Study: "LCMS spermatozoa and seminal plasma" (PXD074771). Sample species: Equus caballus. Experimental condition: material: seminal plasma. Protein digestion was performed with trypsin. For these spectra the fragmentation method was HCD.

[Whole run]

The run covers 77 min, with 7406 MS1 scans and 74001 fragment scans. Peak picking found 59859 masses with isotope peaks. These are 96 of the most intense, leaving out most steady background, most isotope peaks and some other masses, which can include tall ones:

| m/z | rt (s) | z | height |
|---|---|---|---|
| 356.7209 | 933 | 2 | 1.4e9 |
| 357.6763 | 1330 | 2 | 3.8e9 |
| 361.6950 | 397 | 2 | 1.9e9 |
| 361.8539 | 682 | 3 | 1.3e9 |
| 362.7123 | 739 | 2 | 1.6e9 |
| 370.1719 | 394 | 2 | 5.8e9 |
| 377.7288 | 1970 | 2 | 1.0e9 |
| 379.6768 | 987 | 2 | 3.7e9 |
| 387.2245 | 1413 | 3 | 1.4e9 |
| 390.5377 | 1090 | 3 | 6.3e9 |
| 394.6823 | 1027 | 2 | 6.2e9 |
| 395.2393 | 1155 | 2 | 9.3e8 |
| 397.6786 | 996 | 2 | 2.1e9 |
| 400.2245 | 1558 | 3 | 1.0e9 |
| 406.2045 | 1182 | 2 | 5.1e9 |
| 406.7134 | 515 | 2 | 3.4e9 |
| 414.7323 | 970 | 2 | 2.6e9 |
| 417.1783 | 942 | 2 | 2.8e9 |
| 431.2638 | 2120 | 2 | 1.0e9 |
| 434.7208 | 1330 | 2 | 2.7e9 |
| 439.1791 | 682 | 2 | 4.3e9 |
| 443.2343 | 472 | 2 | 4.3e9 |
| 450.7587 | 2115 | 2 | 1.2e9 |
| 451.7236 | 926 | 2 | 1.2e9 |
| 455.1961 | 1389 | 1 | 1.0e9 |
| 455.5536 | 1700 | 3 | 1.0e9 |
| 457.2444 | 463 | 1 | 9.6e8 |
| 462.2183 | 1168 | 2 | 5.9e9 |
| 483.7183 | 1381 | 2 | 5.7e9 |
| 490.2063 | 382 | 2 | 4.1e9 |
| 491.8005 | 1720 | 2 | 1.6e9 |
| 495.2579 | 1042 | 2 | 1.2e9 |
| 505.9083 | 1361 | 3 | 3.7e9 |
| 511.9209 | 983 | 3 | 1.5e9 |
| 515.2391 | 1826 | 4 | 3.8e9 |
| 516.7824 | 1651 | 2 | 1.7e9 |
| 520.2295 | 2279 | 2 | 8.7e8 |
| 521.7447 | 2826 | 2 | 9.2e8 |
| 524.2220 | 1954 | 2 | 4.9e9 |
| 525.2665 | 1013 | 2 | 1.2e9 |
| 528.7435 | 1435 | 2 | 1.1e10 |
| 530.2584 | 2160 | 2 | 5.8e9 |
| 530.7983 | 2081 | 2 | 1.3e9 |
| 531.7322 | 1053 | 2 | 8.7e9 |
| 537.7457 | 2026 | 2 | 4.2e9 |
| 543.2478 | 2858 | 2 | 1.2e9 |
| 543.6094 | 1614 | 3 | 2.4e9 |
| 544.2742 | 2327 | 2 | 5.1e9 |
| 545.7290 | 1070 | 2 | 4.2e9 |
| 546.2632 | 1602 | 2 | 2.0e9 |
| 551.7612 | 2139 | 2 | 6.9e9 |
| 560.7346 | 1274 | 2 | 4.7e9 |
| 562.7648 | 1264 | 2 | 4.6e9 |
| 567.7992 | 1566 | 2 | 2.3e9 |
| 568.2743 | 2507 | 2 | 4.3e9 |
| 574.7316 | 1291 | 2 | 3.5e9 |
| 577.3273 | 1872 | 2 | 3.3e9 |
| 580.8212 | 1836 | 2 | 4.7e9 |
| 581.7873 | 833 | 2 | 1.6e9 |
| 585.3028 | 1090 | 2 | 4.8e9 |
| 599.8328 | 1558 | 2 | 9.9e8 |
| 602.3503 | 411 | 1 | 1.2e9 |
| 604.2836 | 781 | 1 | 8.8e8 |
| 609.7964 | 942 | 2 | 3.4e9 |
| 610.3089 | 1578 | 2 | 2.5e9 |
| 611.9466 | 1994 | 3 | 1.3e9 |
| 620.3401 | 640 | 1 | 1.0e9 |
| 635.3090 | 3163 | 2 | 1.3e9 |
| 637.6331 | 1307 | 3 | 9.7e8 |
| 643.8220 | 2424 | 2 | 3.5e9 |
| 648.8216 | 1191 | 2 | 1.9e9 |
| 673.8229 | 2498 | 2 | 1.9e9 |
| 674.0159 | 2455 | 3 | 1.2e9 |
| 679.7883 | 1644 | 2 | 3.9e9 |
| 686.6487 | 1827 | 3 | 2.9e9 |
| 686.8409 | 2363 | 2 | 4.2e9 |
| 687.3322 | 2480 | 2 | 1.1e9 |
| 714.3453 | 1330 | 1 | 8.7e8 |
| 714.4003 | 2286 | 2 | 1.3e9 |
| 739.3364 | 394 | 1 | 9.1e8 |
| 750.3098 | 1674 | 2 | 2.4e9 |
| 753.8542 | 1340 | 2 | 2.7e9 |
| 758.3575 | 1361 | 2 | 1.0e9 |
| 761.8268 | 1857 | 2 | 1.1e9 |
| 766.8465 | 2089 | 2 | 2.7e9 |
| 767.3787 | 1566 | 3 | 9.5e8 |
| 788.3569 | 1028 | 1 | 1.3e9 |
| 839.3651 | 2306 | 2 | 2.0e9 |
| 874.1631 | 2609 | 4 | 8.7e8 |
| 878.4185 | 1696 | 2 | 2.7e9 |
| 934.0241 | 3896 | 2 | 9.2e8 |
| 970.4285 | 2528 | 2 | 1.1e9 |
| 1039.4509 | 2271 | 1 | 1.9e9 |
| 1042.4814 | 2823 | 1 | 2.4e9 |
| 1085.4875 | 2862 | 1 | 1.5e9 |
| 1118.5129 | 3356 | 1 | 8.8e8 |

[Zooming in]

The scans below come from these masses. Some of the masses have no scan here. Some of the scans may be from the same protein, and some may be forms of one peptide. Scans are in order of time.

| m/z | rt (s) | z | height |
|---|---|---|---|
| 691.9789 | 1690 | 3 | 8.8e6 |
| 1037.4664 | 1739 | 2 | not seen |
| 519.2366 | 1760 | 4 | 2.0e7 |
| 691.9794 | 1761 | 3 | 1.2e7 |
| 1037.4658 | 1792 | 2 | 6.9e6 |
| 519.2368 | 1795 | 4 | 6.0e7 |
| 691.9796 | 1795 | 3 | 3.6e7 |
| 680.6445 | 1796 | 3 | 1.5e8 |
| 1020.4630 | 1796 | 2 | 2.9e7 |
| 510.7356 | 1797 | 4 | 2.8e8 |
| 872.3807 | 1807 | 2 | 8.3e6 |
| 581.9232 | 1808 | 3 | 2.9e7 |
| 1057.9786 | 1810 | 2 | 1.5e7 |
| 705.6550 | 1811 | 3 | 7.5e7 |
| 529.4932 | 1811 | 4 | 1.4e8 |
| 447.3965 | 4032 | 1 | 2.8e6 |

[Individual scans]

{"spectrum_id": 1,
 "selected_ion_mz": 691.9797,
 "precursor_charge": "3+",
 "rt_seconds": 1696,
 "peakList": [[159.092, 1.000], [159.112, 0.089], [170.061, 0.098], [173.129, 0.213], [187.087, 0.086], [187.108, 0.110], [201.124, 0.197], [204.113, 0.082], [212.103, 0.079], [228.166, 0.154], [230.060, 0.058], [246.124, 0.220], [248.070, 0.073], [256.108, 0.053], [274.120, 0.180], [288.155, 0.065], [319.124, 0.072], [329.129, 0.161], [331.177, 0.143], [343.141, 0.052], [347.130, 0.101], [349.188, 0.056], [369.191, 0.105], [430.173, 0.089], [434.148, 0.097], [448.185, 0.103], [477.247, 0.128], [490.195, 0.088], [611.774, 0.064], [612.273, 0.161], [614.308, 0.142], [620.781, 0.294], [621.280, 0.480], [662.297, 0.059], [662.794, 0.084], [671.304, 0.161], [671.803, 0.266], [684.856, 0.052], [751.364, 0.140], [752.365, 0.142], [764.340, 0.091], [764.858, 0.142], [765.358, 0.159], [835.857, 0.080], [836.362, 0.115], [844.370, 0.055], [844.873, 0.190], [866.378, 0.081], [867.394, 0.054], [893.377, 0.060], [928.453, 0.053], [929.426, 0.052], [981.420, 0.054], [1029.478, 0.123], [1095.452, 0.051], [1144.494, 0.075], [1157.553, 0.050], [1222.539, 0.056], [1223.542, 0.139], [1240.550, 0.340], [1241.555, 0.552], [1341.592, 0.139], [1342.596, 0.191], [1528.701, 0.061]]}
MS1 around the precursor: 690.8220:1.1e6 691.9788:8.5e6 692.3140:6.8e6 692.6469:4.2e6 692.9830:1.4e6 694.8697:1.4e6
Top candidate: ISWC[Carbamidomethyl]SVTPNYDHHGAW[Oxidation]K (fair)
Explained peaks: 349.188 y2, 477.247 y4, 614.308 y5, 751.364 y6, 1240.550 y10, 620.781 y10 2+, 1341.592 y11, 671.304 y11 2+, 844.370 y14 2+, 201.124 b2, 331.177 y2-H2O, 1222.539 y10-H2O, 611.774 y10-H2O 2+, 612.273 y10-NH3 2+, 662.297 y11-H2O 2+, 662.794 y11-NH3 2+, 835.857 y14-NH3 2+, 369.191 b3-H2O, 173.129 a2, 159.112 internal-SV-CO, 187.108 internal-SV, 212.103 internal-PN, 230.060 internal-C[Carbamidomethyl]S-H2O, 246.124 internal-SW-CO, 248.070 internal-C[Carbamidomethyl]S, 256.108 internal-SW-H2O, 274.120 internal-SW, 288.155 internal-SVT, 434.148 internal-SWC[Carbamidomethyl], 448.185 internal-C[Carbamidomethyl]SVT, 490.195 internal-PNYD, 159.092 immonium W, 836.362 y14-NH3 2+ isotope, 1342.596 y11 isotope

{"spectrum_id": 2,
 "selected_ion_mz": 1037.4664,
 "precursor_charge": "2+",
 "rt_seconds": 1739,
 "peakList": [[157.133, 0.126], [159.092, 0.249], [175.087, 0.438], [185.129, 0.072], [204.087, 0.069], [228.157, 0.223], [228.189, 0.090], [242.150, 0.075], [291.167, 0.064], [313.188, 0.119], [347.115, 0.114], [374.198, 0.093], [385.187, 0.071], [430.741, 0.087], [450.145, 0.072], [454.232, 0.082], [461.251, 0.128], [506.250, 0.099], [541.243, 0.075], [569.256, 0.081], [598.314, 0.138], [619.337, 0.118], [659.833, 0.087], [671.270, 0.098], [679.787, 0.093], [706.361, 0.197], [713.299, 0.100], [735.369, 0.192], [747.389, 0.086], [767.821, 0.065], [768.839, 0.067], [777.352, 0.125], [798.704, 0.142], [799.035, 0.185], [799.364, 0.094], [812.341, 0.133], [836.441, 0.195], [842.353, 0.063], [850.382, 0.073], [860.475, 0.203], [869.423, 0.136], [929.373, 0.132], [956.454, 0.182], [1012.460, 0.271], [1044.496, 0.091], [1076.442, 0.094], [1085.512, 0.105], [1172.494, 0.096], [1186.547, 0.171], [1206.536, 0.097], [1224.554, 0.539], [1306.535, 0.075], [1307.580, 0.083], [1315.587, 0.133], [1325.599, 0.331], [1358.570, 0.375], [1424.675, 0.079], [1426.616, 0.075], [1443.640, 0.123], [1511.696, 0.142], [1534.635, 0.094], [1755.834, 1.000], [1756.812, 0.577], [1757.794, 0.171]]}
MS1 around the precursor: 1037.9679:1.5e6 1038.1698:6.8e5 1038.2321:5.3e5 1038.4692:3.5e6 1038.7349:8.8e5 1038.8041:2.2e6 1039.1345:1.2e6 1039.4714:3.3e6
Top candidate: ISW[Oxidation]C[Carbamidomethyl]SVTPNYDHHGAWK (fair)
Explained peaks: 461.251 y4, 598.314 y5, 735.369 y6, 1325.599 y11, 1424.675 y12, 1511.696 y13, 850.382 b7, 1224.554 b10, 1307.580 y11-H2O, 385.187 b3-H2O, 1206.536 b10-H2O, 450.145 internal-SW[Oxidation]C[Carbamidomethyl], 159.092 immonium W

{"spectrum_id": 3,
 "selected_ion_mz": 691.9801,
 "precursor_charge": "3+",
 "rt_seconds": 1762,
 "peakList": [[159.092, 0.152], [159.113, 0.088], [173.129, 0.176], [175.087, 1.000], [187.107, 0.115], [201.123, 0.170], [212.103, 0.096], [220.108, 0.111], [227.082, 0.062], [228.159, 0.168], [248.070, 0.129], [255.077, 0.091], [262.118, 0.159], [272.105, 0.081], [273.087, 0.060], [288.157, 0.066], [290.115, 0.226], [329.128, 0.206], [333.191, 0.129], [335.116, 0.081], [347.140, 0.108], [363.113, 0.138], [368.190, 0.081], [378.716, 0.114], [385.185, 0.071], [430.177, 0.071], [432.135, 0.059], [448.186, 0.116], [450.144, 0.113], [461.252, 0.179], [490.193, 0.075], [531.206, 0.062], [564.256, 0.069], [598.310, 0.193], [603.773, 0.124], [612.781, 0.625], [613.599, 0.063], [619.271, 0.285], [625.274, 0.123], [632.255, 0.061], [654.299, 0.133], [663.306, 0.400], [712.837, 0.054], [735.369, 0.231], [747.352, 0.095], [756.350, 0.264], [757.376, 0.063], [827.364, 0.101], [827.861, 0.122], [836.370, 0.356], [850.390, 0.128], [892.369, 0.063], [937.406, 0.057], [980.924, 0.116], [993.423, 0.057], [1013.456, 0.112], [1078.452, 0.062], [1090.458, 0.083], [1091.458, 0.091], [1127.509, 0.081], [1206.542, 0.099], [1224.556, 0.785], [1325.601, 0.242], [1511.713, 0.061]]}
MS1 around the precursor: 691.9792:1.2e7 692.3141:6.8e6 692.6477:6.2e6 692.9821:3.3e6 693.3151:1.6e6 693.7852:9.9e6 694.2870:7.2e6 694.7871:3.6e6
Top candidate: ISW[Oxidation]C[Carbamidomethyl]SVTPNYDHHGAWK (good)
Explained peaks: 333.191 y2, 461.252 y4, 598.310 y5, 735.369 y6, 368.190 y6 2+, 1013.456 y8, 1127.509 y9, 564.256 y9 2+, 612.781 y10 2+, 1325.601 y11, 663.306 y11 2+, 712.837 y12 2+, 1511.713 y13, 756.350 y13 2+, 836.370 y14 2+, 937.406 y15 2+, 625.274 y15 3+, 980.924 y16 2+, 201.123 b2, 603.773 y10-H2O 2+, 654.299 y11-H2O 2+, 747.352 y13-H2O 2+, 827.364 y14-H2O 2+, 827.861 y14-NH3 2+, 385.185 b3-H2O, 632.255 b5-H2O, 173.129 a2, 159.113 internal-SV-CO, 187.107 internal-SV, 212.103 internal-PN, 248.070 internal-C[Carbamidomethyl]S, 262.118 internal-SW[Oxidation]-CO, 272.105 internal-SW[Oxidation]-H2O, 288.157 internal-SVT, 290.115 internal-SW[Oxidation], 329.128 internal-C[Carbamidomethyl]SV-H2O, 335.116 internal-W[Oxidation]C[Carbamidomethyl]-CO, 347.140 internal-C[Carbamidomethyl]SV, 363.113 internal-W[Oxidation]C[Carbamidomethyl], 432.135 internal-SW[Oxidation]C[Carbamidomethyl]-H2O, 448.186 internal-C[Carbamidomethyl]SVT, 450.144 internal-SW[Oxidation]C[Carbamidomethyl], 490.193 internal-PNYD, 159.092 immonium W

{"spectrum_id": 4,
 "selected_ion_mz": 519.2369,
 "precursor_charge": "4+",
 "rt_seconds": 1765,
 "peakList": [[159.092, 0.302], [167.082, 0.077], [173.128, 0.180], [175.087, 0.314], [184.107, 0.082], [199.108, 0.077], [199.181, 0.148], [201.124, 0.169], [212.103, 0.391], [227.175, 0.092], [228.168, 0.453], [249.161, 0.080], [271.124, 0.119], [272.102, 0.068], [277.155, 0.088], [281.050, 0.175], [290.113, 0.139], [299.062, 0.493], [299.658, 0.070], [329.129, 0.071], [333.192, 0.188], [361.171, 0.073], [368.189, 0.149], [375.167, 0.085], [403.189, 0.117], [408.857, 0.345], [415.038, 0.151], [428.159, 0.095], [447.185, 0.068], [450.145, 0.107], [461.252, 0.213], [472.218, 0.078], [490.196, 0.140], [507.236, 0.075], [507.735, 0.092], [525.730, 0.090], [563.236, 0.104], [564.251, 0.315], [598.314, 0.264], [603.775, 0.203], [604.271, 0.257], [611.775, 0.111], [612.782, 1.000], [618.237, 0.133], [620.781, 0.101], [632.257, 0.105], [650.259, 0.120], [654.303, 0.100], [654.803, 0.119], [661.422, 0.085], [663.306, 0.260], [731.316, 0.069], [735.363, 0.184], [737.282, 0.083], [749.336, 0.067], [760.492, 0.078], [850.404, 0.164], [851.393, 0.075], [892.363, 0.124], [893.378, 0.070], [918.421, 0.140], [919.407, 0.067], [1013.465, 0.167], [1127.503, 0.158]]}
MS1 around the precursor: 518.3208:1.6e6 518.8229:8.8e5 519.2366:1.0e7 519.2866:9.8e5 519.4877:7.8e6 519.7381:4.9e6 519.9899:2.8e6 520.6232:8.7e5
The same neutral mass as scan 3, at another charge and at about the same time. Recurring here: scan 3's y5, y6, y6 2+, y8, y9, y9 2+, y10 2+ and y11 2+.
Top candidate: ISW[Oxidation]C[Carbamidomethyl]SVTPNYDHHGAWK (good)
Explained peaks: 333.192 y2, 461.252 y4, 598.314 y5, 299.658 y5 2+, 735.363 y6, 368.189 y6 2+, 850.404 y7, 1013.465 y8, 507.236 y8 2+, 1127.503 y9, 564.251 y9 2+, 612.782 y10 2+, 408.857 y10 3+, 663.306 y11 2+, 201.124 b2, 563.236 b4, 650.259 b5, 749.336 b6, 603.775 y10-H2O 2+, 604.271 y10-NH3 2+, 654.303 y11-H2O 2+, 654.803 y11-NH3 2+, 632.257 b5-H2O, 731.316 b6-H2O, 173.128 a2, 184.107 internal-PN-CO, 199.108 internal-TP, 212.103 internal-PN, 272.102 internal-SW[Oxidation]-H2O, 290.113 internal-SW[Oxidation], 375.167 internal-PNY, 450.145 internal-SW[Oxidation]C[Carbamidomethyl], 490.196 internal-PNYD, 159.092 immonium W, 507.735 y8 2+ isotope

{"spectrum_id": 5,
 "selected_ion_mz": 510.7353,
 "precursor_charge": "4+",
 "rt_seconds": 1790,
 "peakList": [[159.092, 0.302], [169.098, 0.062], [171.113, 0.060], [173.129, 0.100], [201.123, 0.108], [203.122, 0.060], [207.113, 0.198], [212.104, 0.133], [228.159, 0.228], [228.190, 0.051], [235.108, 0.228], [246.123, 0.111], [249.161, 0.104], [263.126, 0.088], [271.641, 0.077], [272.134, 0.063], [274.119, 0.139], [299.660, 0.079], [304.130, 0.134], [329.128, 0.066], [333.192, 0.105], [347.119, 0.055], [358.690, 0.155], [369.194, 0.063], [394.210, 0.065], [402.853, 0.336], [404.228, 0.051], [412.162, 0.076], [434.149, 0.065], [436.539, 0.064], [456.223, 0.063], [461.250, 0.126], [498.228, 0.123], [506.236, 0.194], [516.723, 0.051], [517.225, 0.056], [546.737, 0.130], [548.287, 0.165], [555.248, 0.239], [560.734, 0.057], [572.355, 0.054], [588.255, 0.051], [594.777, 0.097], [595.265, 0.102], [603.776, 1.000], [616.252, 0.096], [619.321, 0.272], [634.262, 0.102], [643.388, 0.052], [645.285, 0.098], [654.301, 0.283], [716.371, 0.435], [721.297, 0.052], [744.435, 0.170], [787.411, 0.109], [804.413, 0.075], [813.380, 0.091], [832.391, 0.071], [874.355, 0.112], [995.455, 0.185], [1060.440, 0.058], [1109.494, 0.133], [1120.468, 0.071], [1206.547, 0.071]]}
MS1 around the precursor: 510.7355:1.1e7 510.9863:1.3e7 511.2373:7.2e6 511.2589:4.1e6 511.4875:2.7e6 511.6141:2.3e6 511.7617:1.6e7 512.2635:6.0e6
Relative to scan 3, this peptide measures about 34.01 Da lighter. The peaks in common include that scan's b2, y2 and y4.
Top candidate: ISWC[Carbamidomethyl]SVTPNYD[Dehydrated]HHGAWK (good)
Explained peaks: 333.192 y2, 404.228 y3, 461.250 y4, 299.660 y5 2+, 832.391 y7, 995.455 y8, 498.228 y8 2+, 1109.494 y9, 555.248 y9 2+, 1206.547 y10, 603.776 y10 2+, 402.853 y10 3+, 654.301 y11 2+, 436.539 y11 3+, 201.123 b2, 634.262 b5, 546.737 y9-NH3 2+, 594.777 y10-H2O 2+, 595.265 y10-NH3 2+, 369.194 b3-H2O, 616.252 b5-H2O, 173.129 a2, 506.236 p-H2O 4+, 212.104 internal-PN, 246.123 internal-SW-CO, 274.119 internal-SW, 347.119 internal-WC[Carbamidomethyl], 434.149 internal-SWC[Carbamidomethyl], 159.092 immonium W

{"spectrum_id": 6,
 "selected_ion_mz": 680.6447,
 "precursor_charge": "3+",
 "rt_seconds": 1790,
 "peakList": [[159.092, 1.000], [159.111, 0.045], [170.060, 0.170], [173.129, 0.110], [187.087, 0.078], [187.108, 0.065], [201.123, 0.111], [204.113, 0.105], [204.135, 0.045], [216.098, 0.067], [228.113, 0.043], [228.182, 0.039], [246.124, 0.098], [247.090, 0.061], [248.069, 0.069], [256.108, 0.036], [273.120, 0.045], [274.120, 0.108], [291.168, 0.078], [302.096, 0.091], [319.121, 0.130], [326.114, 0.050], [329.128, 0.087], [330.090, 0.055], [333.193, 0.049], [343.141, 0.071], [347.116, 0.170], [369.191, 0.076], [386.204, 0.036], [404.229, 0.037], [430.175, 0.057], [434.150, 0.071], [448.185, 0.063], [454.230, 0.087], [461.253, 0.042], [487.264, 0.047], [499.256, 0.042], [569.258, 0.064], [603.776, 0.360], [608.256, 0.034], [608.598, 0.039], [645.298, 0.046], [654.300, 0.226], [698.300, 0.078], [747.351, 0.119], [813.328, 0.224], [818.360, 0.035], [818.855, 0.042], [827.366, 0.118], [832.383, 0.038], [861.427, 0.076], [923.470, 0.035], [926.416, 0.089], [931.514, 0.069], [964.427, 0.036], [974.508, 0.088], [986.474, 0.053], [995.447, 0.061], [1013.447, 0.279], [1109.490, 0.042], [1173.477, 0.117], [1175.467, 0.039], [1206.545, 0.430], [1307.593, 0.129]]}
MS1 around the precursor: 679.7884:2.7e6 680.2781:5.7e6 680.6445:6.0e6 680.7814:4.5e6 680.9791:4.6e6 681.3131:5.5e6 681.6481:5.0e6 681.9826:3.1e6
The same neutral mass as scan 5, at another charge and at about the same time. Shared peaks include scan 5's y3, y4, y7, y8, y9, y10, y10 2+ and y11 2+.
Top candidate: ISWC[Carbamidomethyl]SVTPNYD[Dehydrated]HHGAWK (good)
Explained peaks: 333.193 y2, 404.229 y3, 461.253 y4, 832.383 y7, 995.447 y8, 1109.490 y9, 1206.545 y10, 603.776 y10 2+, 1307.593 y11, 654.300 y11 2+, 747.351 y13 2+, 827.366 y14 2+, 201.123 b2, 818.855 b14 2+, 645.298 y11-H2O 2+, 818.360 y14-H2O 2+, 369.191 b3-H2O, 173.129 a2, 159.111 internal-SV-CO, 187.108 internal-SV, 246.124 internal-SW-CO, 248.069 internal-C[Carbamidomethyl]S, 256.108 internal-SW-H2O, 274.120 internal-SW, 319.121 internal-WC[Carbamidomethyl]-CO, 347.116 internal-WC[Carbamidomethyl], 434.150 internal-SWC[Carbamidomethyl], 448.185 internal-C[Carbamidomethyl]SVT, 159.092 immonium W

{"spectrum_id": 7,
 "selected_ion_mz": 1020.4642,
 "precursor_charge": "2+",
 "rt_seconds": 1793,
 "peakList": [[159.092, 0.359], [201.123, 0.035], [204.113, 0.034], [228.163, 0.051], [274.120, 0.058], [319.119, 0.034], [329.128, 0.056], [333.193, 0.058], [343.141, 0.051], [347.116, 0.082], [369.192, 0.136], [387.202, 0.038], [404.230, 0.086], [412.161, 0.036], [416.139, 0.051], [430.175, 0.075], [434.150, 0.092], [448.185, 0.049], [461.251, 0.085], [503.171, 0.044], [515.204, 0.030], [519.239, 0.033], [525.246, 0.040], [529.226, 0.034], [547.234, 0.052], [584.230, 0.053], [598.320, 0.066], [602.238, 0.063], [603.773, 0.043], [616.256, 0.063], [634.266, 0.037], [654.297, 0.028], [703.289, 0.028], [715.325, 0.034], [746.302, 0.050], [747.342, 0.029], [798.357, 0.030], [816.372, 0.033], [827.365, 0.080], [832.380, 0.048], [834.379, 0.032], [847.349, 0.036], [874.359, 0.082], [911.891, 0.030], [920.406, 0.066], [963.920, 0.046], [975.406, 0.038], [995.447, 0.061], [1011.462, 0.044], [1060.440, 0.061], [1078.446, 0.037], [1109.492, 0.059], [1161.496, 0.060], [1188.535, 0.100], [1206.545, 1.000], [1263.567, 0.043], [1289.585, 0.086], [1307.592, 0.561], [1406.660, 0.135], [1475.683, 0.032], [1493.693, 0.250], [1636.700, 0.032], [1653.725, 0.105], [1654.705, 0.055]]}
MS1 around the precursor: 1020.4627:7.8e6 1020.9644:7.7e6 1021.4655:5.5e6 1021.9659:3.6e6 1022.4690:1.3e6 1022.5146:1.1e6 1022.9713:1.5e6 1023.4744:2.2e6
Same neutral mass as scan 6, at another charge and at about the same time. The peaks in common include that scan's y7, y8, y9, y10, y10 2+, y11, y11 2+ and y14 2+.
Top candidate: ISWC[Carbamidomethyl]SVTPNYD[Dehydrated]HHGAWK (good)
Explained peaks: 333.193 y2, 404.230 y3, 461.251 y4, 832.380 y7, 995.447 y8, 1109.492 y9, 1206.545 y10, 603.773 y10 2+, 1307.592 y11, 654.297 y11 2+, 1406.660 y12, 1493.693 y13, 1653.725 y14, 827.365 y14 2+, 920.406 y15 2+, 963.920 y16 2+, 201.123 b2, 387.202 b3, 547.234 b4, 634.266 b5, 834.379 b7, 1636.700 b14, 1188.535 y10-H2O, 1289.585 y11-H2O, 1475.683 y13-H2O, 911.891 y15-NH3 2+, 369.192 b3-H2O, 529.226 b4-H2O, 616.256 b5-H2O, 715.325 b6-H2O, 816.372 b7-H2O, 519.239 a4, 1011.462 p-H2O 2+, 274.120 internal-SW, 347.116 internal-WC[Carbamidomethyl], 416.139 internal-SWC[Carbamidomethyl]-H2O, 434.150 internal-SWC[Carbamidomethyl], 448.185 internal-C[Carbamidomethyl]SVT, 746.302 internal-PNYD[Dehydrated]HH, 159.092 immonium W

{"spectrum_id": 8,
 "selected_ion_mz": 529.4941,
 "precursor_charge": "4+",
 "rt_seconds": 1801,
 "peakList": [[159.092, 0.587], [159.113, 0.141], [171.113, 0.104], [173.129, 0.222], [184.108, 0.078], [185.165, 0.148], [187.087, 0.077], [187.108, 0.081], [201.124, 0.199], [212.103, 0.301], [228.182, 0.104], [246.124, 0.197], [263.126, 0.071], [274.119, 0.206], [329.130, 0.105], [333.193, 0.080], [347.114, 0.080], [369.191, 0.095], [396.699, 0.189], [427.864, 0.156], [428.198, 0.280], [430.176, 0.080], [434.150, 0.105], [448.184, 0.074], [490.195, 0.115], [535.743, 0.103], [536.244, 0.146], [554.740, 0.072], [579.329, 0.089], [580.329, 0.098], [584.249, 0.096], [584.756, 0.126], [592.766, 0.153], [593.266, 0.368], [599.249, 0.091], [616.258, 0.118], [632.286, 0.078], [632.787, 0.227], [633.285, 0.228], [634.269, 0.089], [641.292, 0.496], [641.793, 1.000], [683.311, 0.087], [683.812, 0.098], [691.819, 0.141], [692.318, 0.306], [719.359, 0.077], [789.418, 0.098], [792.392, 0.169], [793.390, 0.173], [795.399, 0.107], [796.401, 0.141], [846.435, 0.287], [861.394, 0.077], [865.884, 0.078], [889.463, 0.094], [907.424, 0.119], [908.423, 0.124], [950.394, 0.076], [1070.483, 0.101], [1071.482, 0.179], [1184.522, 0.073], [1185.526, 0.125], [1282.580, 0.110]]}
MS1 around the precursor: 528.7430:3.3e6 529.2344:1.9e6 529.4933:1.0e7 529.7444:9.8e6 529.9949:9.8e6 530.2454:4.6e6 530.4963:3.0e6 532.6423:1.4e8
Top candidate: ISWC[Carbamidomethyl]SVTPNYDHH[Carbamidomethyl]GAWK (speculative); or ISWC[Carbamidomethyl]SVTPNYDH[Carbamidomethyl]HGAWK (speculative)
Too few site-determining ions to place the modification firmly.
Explained peaks (best match): 333.193 y2, 792.392 y6, 396.699 y6 2+, 907.424 y7, 1070.483 y8, 535.743 y8 2+, 1184.522 y9, 592.766 y9 2+, 641.292 y10 2+, 427.864 y10 3+, 691.819 y11 2+, 201.124 b2, 634.269 b5, 584.249 y9-NH3 2+, 632.286 y10-H2O 2+, 369.191 b3-H2O, 616.258 b5-H2O, 173.129 a2, 434.150 internal-SWC[Carbamidomethyl], 448.184 internal-C[Carbamidomethyl]SVT, 490.195 internal-PNYD, 159.092 immonium W, 584.756 y9-NH3 2+ isotope, 793.390 y6 isotope, 908.423 y7 isotope

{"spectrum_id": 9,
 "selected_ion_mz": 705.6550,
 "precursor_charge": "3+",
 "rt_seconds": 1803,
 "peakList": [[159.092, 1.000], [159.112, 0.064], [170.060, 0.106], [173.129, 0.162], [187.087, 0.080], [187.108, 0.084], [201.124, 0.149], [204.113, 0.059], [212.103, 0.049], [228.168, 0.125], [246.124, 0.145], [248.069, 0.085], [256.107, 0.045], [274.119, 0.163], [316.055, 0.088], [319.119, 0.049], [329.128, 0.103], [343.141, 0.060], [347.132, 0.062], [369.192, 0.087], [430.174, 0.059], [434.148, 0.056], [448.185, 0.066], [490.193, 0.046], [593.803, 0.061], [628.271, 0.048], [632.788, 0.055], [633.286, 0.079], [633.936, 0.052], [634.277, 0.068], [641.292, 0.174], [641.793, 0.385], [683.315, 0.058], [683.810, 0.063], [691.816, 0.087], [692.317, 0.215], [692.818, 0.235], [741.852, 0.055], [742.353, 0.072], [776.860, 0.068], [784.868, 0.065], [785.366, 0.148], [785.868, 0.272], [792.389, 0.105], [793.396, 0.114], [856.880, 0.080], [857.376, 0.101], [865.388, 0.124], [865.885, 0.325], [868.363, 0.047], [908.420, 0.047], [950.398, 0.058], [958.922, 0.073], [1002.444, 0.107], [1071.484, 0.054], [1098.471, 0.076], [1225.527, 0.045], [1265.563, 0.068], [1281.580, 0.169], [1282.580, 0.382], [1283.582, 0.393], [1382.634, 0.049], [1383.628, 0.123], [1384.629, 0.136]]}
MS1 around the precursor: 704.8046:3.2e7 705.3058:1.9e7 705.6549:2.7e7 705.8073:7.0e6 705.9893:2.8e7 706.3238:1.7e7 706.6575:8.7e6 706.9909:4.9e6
Top candidate: ISWC[Carbamidomethyl]SVTPNYDHHGAWK[Carbamidomethyl] (speculative); or ISWC[Carbamidomethyl]SVTPNYDH[Carbamidomethyl]HGAWK (speculative); or ISWC[Carbamidomethyl]SVTPNYDHH[Carbamidomethyl]GAWK (speculative)
Too few site-determining ions to place the modification firmly.
Explained peaks (best match): 792.389 y6, 1281.580 y10, 641.292 y10 2+, 1382.634 y11, 691.816 y11 2+, 784.868 y13 2+, 201.124 b2, 187.108 y1-NH3, 369.192 b3-H2O, 173.129 a2, 434.148 internal-SWC[Carbamidomethyl], 448.185 internal-C[Carbamidomethyl]SVT, 490.193 internal-PNYD, 159.092 immonium W

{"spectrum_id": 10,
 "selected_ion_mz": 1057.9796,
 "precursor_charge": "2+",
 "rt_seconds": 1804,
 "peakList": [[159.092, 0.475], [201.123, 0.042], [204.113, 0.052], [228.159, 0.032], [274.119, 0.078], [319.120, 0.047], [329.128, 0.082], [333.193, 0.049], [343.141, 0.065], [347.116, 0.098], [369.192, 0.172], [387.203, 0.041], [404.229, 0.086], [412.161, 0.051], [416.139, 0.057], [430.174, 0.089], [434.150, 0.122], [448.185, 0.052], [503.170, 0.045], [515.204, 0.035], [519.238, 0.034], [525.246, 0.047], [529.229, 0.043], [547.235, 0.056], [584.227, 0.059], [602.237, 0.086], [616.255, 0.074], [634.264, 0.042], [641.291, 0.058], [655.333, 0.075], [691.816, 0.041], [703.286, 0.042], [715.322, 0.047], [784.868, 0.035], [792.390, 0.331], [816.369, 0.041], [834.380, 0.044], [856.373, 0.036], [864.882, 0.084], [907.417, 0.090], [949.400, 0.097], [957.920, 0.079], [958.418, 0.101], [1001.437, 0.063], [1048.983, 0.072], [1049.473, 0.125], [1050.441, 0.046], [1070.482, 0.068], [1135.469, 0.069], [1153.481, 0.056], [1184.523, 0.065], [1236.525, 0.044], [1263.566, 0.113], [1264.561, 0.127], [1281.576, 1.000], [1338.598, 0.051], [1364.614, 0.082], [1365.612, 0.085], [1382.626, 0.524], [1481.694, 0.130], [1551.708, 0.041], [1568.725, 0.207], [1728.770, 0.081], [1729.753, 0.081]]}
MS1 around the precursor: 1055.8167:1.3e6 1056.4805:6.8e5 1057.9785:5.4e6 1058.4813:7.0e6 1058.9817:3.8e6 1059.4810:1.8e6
Compared with scan 3, this peptide measures about 41.03 Da heavier. Recurring here: that scan's b2 and y2. Moved by the same mass, divided by the ion's charge: that scan's y15 2+ to 957.920, y16 2+ to 1001.437.
Top candidate: ISWC[Carbamidomethyl]SVTPNYDHH[Carbamidomethyl]GAWK (fair)
Explained peaks: 333.193 y2, 404.229 y3, 655.333 y5, 792.390 y6, 907.417 y7, 1070.482 y8, 1184.523 y9, 1281.576 y10, 641.291 y10 2+, 1382.626 y11, 691.816 y11 2+, 1481.694 y12, 1568.725 y13, 784.868 y13 2+, 1728.770 y14, 864.882 y14 2+, 957.920 y15 2+, 1001.437 y16 2+, 201.123 b2, 387.203 b3, 547.235 b4, 634.264 b5, 834.380 b7, 856.373 b14 2+, 1263.566 y10-H2O, 1264.561 y10-NH3, 1364.614 y11-H2O, 1551.708 y13-NH3, 949.400 y15-NH3 2+, 369.192 b3-H2O, 616.255 b5-H2O, 715.322 b6-H2O, 816.369 b7-H2O, 519.238 a4, 1048.983 p-H2O 2+, 1049.473 p-NH3 2+, 274.119 internal-SW, 319.120 internal-WC[Carbamidomethyl]-CO, 347.116 internal-WC[Carbamidomethyl], 416.139 internal-SWC[Carbamidomethyl]-H2O, 434.150 internal-SWC[Carbamidomethyl], 448.185 internal-C[Carbamidomethyl]SVT, 159.092 immonium W, 958.418 y15 2+ isotope, 1365.612 y11-H2O isotope

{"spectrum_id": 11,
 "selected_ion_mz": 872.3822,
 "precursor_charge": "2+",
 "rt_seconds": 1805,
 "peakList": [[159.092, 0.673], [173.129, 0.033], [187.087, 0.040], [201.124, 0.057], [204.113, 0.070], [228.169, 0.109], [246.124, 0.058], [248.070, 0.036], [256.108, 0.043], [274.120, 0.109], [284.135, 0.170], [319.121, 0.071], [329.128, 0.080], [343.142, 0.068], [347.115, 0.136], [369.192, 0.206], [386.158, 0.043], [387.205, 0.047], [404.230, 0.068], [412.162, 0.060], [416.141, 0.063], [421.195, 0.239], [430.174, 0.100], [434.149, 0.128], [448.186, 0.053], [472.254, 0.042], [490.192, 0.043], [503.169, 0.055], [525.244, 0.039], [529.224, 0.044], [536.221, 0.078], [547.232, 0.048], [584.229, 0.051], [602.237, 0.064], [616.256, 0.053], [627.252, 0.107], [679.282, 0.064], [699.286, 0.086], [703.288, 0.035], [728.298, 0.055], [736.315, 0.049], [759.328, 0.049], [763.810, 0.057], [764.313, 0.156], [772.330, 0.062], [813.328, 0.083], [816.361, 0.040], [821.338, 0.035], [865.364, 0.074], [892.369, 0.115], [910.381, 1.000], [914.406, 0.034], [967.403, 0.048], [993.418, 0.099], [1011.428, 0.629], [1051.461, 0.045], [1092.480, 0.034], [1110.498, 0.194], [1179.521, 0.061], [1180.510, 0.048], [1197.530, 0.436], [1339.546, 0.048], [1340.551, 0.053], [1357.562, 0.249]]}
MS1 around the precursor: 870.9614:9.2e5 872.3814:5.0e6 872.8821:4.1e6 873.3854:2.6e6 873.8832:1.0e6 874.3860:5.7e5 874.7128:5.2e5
Relative to scan 5, the neutral mass is about 296.16 Da lighter. Recurring here: that scan's b2. Shifted by that mass: that scan's y7 to 536.221 (y5 here), y8 to 699.286 (y6 here), y9 to 813.328 (y7 here), y10 to 910.381 (y8 here).
Top candidate: ISWC[Carbamidomethyl]SVTPNYDHHGA (firm)
Explained peaks: 284.135 y3, 421.195 y4, 536.221 y5, 699.286 y6, 813.328 y7, 910.381 y8, 1011.428 y9, 1110.498 y10, 1197.530 y11, 1357.562 y12, 679.282 y12 2+, 772.330 y13 2+, 201.124 b2, 387.205 b3, 547.232 b4, 892.369 y8-H2O, 993.418 y9-H2O, 1092.480 y10-H2O, 1179.521 y11-H2O, 1180.510 y11-NH3, 1339.546 y12-H2O, 763.810 y13-NH3 2+, 369.192 b3-H2O, 529.224 b4-H2O, 616.256 b5-H2O, 173.129 a2, 246.124 internal-SW-CO, 248.070 internal-C[Carbamidomethyl]S, 256.108 internal-SW-H2O, 274.120 internal-SW, 319.121 internal-WC[Carbamidomethyl]-CO, 347.115 internal-WC[Carbamidomethyl], 416.141 internal-SWC[Carbamidomethyl]-H2O, 434.149 internal-SWC[Carbamidomethyl], 448.186 internal-C[Carbamidomethyl]SVT, 490.192 internal-PNYD, 627.252 internal-PNYDH, 764.313 internal-PNYDHH, 159.092 immonium W, 1340.551 y12-H2O isotope

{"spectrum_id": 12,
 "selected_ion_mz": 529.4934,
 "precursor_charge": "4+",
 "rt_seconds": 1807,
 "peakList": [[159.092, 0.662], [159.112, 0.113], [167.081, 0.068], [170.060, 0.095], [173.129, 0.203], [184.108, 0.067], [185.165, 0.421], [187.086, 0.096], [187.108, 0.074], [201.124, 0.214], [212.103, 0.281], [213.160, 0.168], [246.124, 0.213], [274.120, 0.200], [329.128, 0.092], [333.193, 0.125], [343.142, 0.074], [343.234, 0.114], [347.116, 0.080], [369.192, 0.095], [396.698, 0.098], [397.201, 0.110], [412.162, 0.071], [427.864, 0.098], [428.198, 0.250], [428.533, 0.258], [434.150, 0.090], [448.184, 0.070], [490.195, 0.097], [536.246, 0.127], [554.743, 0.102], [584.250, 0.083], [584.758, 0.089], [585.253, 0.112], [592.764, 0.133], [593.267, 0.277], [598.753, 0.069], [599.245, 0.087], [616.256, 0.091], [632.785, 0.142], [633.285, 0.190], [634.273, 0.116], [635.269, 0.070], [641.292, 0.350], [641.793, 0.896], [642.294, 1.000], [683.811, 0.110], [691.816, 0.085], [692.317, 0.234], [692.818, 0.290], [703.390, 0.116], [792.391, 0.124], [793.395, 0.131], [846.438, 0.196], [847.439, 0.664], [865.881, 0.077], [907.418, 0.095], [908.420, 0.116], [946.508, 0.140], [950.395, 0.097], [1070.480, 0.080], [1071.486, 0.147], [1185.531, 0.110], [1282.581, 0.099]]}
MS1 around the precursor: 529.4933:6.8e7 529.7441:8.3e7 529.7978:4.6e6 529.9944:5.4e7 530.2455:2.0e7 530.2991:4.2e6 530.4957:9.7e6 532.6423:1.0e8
Top candidate: ISWC[Carbamidomethyl]SVTPNYDHH[Carbamidomethyl]GAWK (speculative); or ISWC[Carbamidomethyl]SVTPNYDH[Carbamidomethyl]HGAWK (speculative)
Too few site-determining ions to place the modification firmly.
Explained peaks (best match): 333.193 y2, 792.391 y6, 396.698 y6 2+, 907.418 y7, 1070.480 y8, 592.764 y9 2+, 641.292 y10 2+, 427.864 y10 3+, 691.816 y11 2+, 201.124 b2, 584.250 y9-NH3 2+, 632.785 y10-NH3 2+, 369.192 b3-H2O, 616.256 b5-H2O, 173.129 a2, 434.150 internal-SWC[Carbamidomethyl], 448.184 internal-C[Carbamidomethyl]SVT, 490.195 internal-PNYD, 159.092 immonium W, 633.285 y10-NH3 2+ isotope

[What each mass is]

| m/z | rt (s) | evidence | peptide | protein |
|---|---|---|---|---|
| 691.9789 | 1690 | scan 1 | ISWC[Carbamidomethyl]SVTPNYDHHGAW[Oxidation]K (uncertain) | Seminal plasma protein HSP-1 (P81121), if the peptide is right |
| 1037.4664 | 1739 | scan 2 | ISW[Oxidation]C[Carbamidomethyl]SVTPNYDHHGAWK (uncertain) | Seminal plasma protein HSP-1 (P81121), if the peptide is right |
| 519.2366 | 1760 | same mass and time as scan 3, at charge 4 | ISW[Oxidation]C[Carbamidomethyl]SVTPNYDHHGAWK | Seminal plasma protein HSP-1 (P81121) |
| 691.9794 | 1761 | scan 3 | ISW[Oxidation]C[Carbamidomethyl]SVTPNYDHHGAWK | Seminal plasma protein HSP-1 (P81121) |
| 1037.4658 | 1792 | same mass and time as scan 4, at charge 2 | ISW[Oxidation]C[Carbamidomethyl]SVTPNYDHHGAWK | Seminal plasma protein HSP-1 (P81121) |
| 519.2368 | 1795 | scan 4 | ISW[Oxidation]C[Carbamidomethyl]SVTPNYDHHGAWK | Seminal plasma protein HSP-1 (P81121) |
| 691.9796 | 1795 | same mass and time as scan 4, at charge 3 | ISW[Oxidation]C[Carbamidomethyl]SVTPNYDHHGAWK | Seminal plasma protein HSP-1 (P81121) |
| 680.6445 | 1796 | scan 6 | ISWC[Carbamidomethyl]SVTPNYD[Dehydrated]HHGAWK | Seminal plasma protein HSP-1 (P81121) |
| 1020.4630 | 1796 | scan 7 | ISWC[Carbamidomethyl]SVTPNYD[Dehydrated]HHGAWK | Seminal plasma protein HSP-1 (P81121) |
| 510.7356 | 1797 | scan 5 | ISWC[Carbamidomethyl]SVTPNYD[Dehydrated]HHGAWK | Seminal plasma protein HSP-1 (P81121) |
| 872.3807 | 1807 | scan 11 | ISWC[Carbamidomethyl]SVTPNYDHHGA | Seminal plasma protein HSP-1 (P81121) |
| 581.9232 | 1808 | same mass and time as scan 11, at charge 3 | ISWC[Carbamidomethyl]SVTPNYDHHGA | Seminal plasma protein HSP-1 (P81121) |
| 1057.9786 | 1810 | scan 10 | ISWC[Carbamidomethyl]SVTPNYDHH[Carbamidomethyl]GAWK (uncertain) | Seminal plasma protein HSP-1 (P81121), if the peptide is right |
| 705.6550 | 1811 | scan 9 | ISWC[Carbamidomethyl]SVTPNYDHHGAWK[Carbamidomethyl] (only a guess) | Seminal plasma protein HSP-1 (P81121), if the peptide is right |
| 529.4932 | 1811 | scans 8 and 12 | ISWC[Carbamidomethyl]SVTPNYDHH[Carbamidomethyl]GAWK (only a guess) | Seminal plasma protein HSP-1 (P81121), if the peptide is right |
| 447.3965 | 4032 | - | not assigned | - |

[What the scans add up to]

- Scans 3, 4, 5, 6, 7 and 11: 2 peptides of Seminal plasma protein HSP-1 (P81121). These scans cover residues 102-118 of its 120 residues. Scans 1, 2, 8, 9, 10 and 12 may belong here too.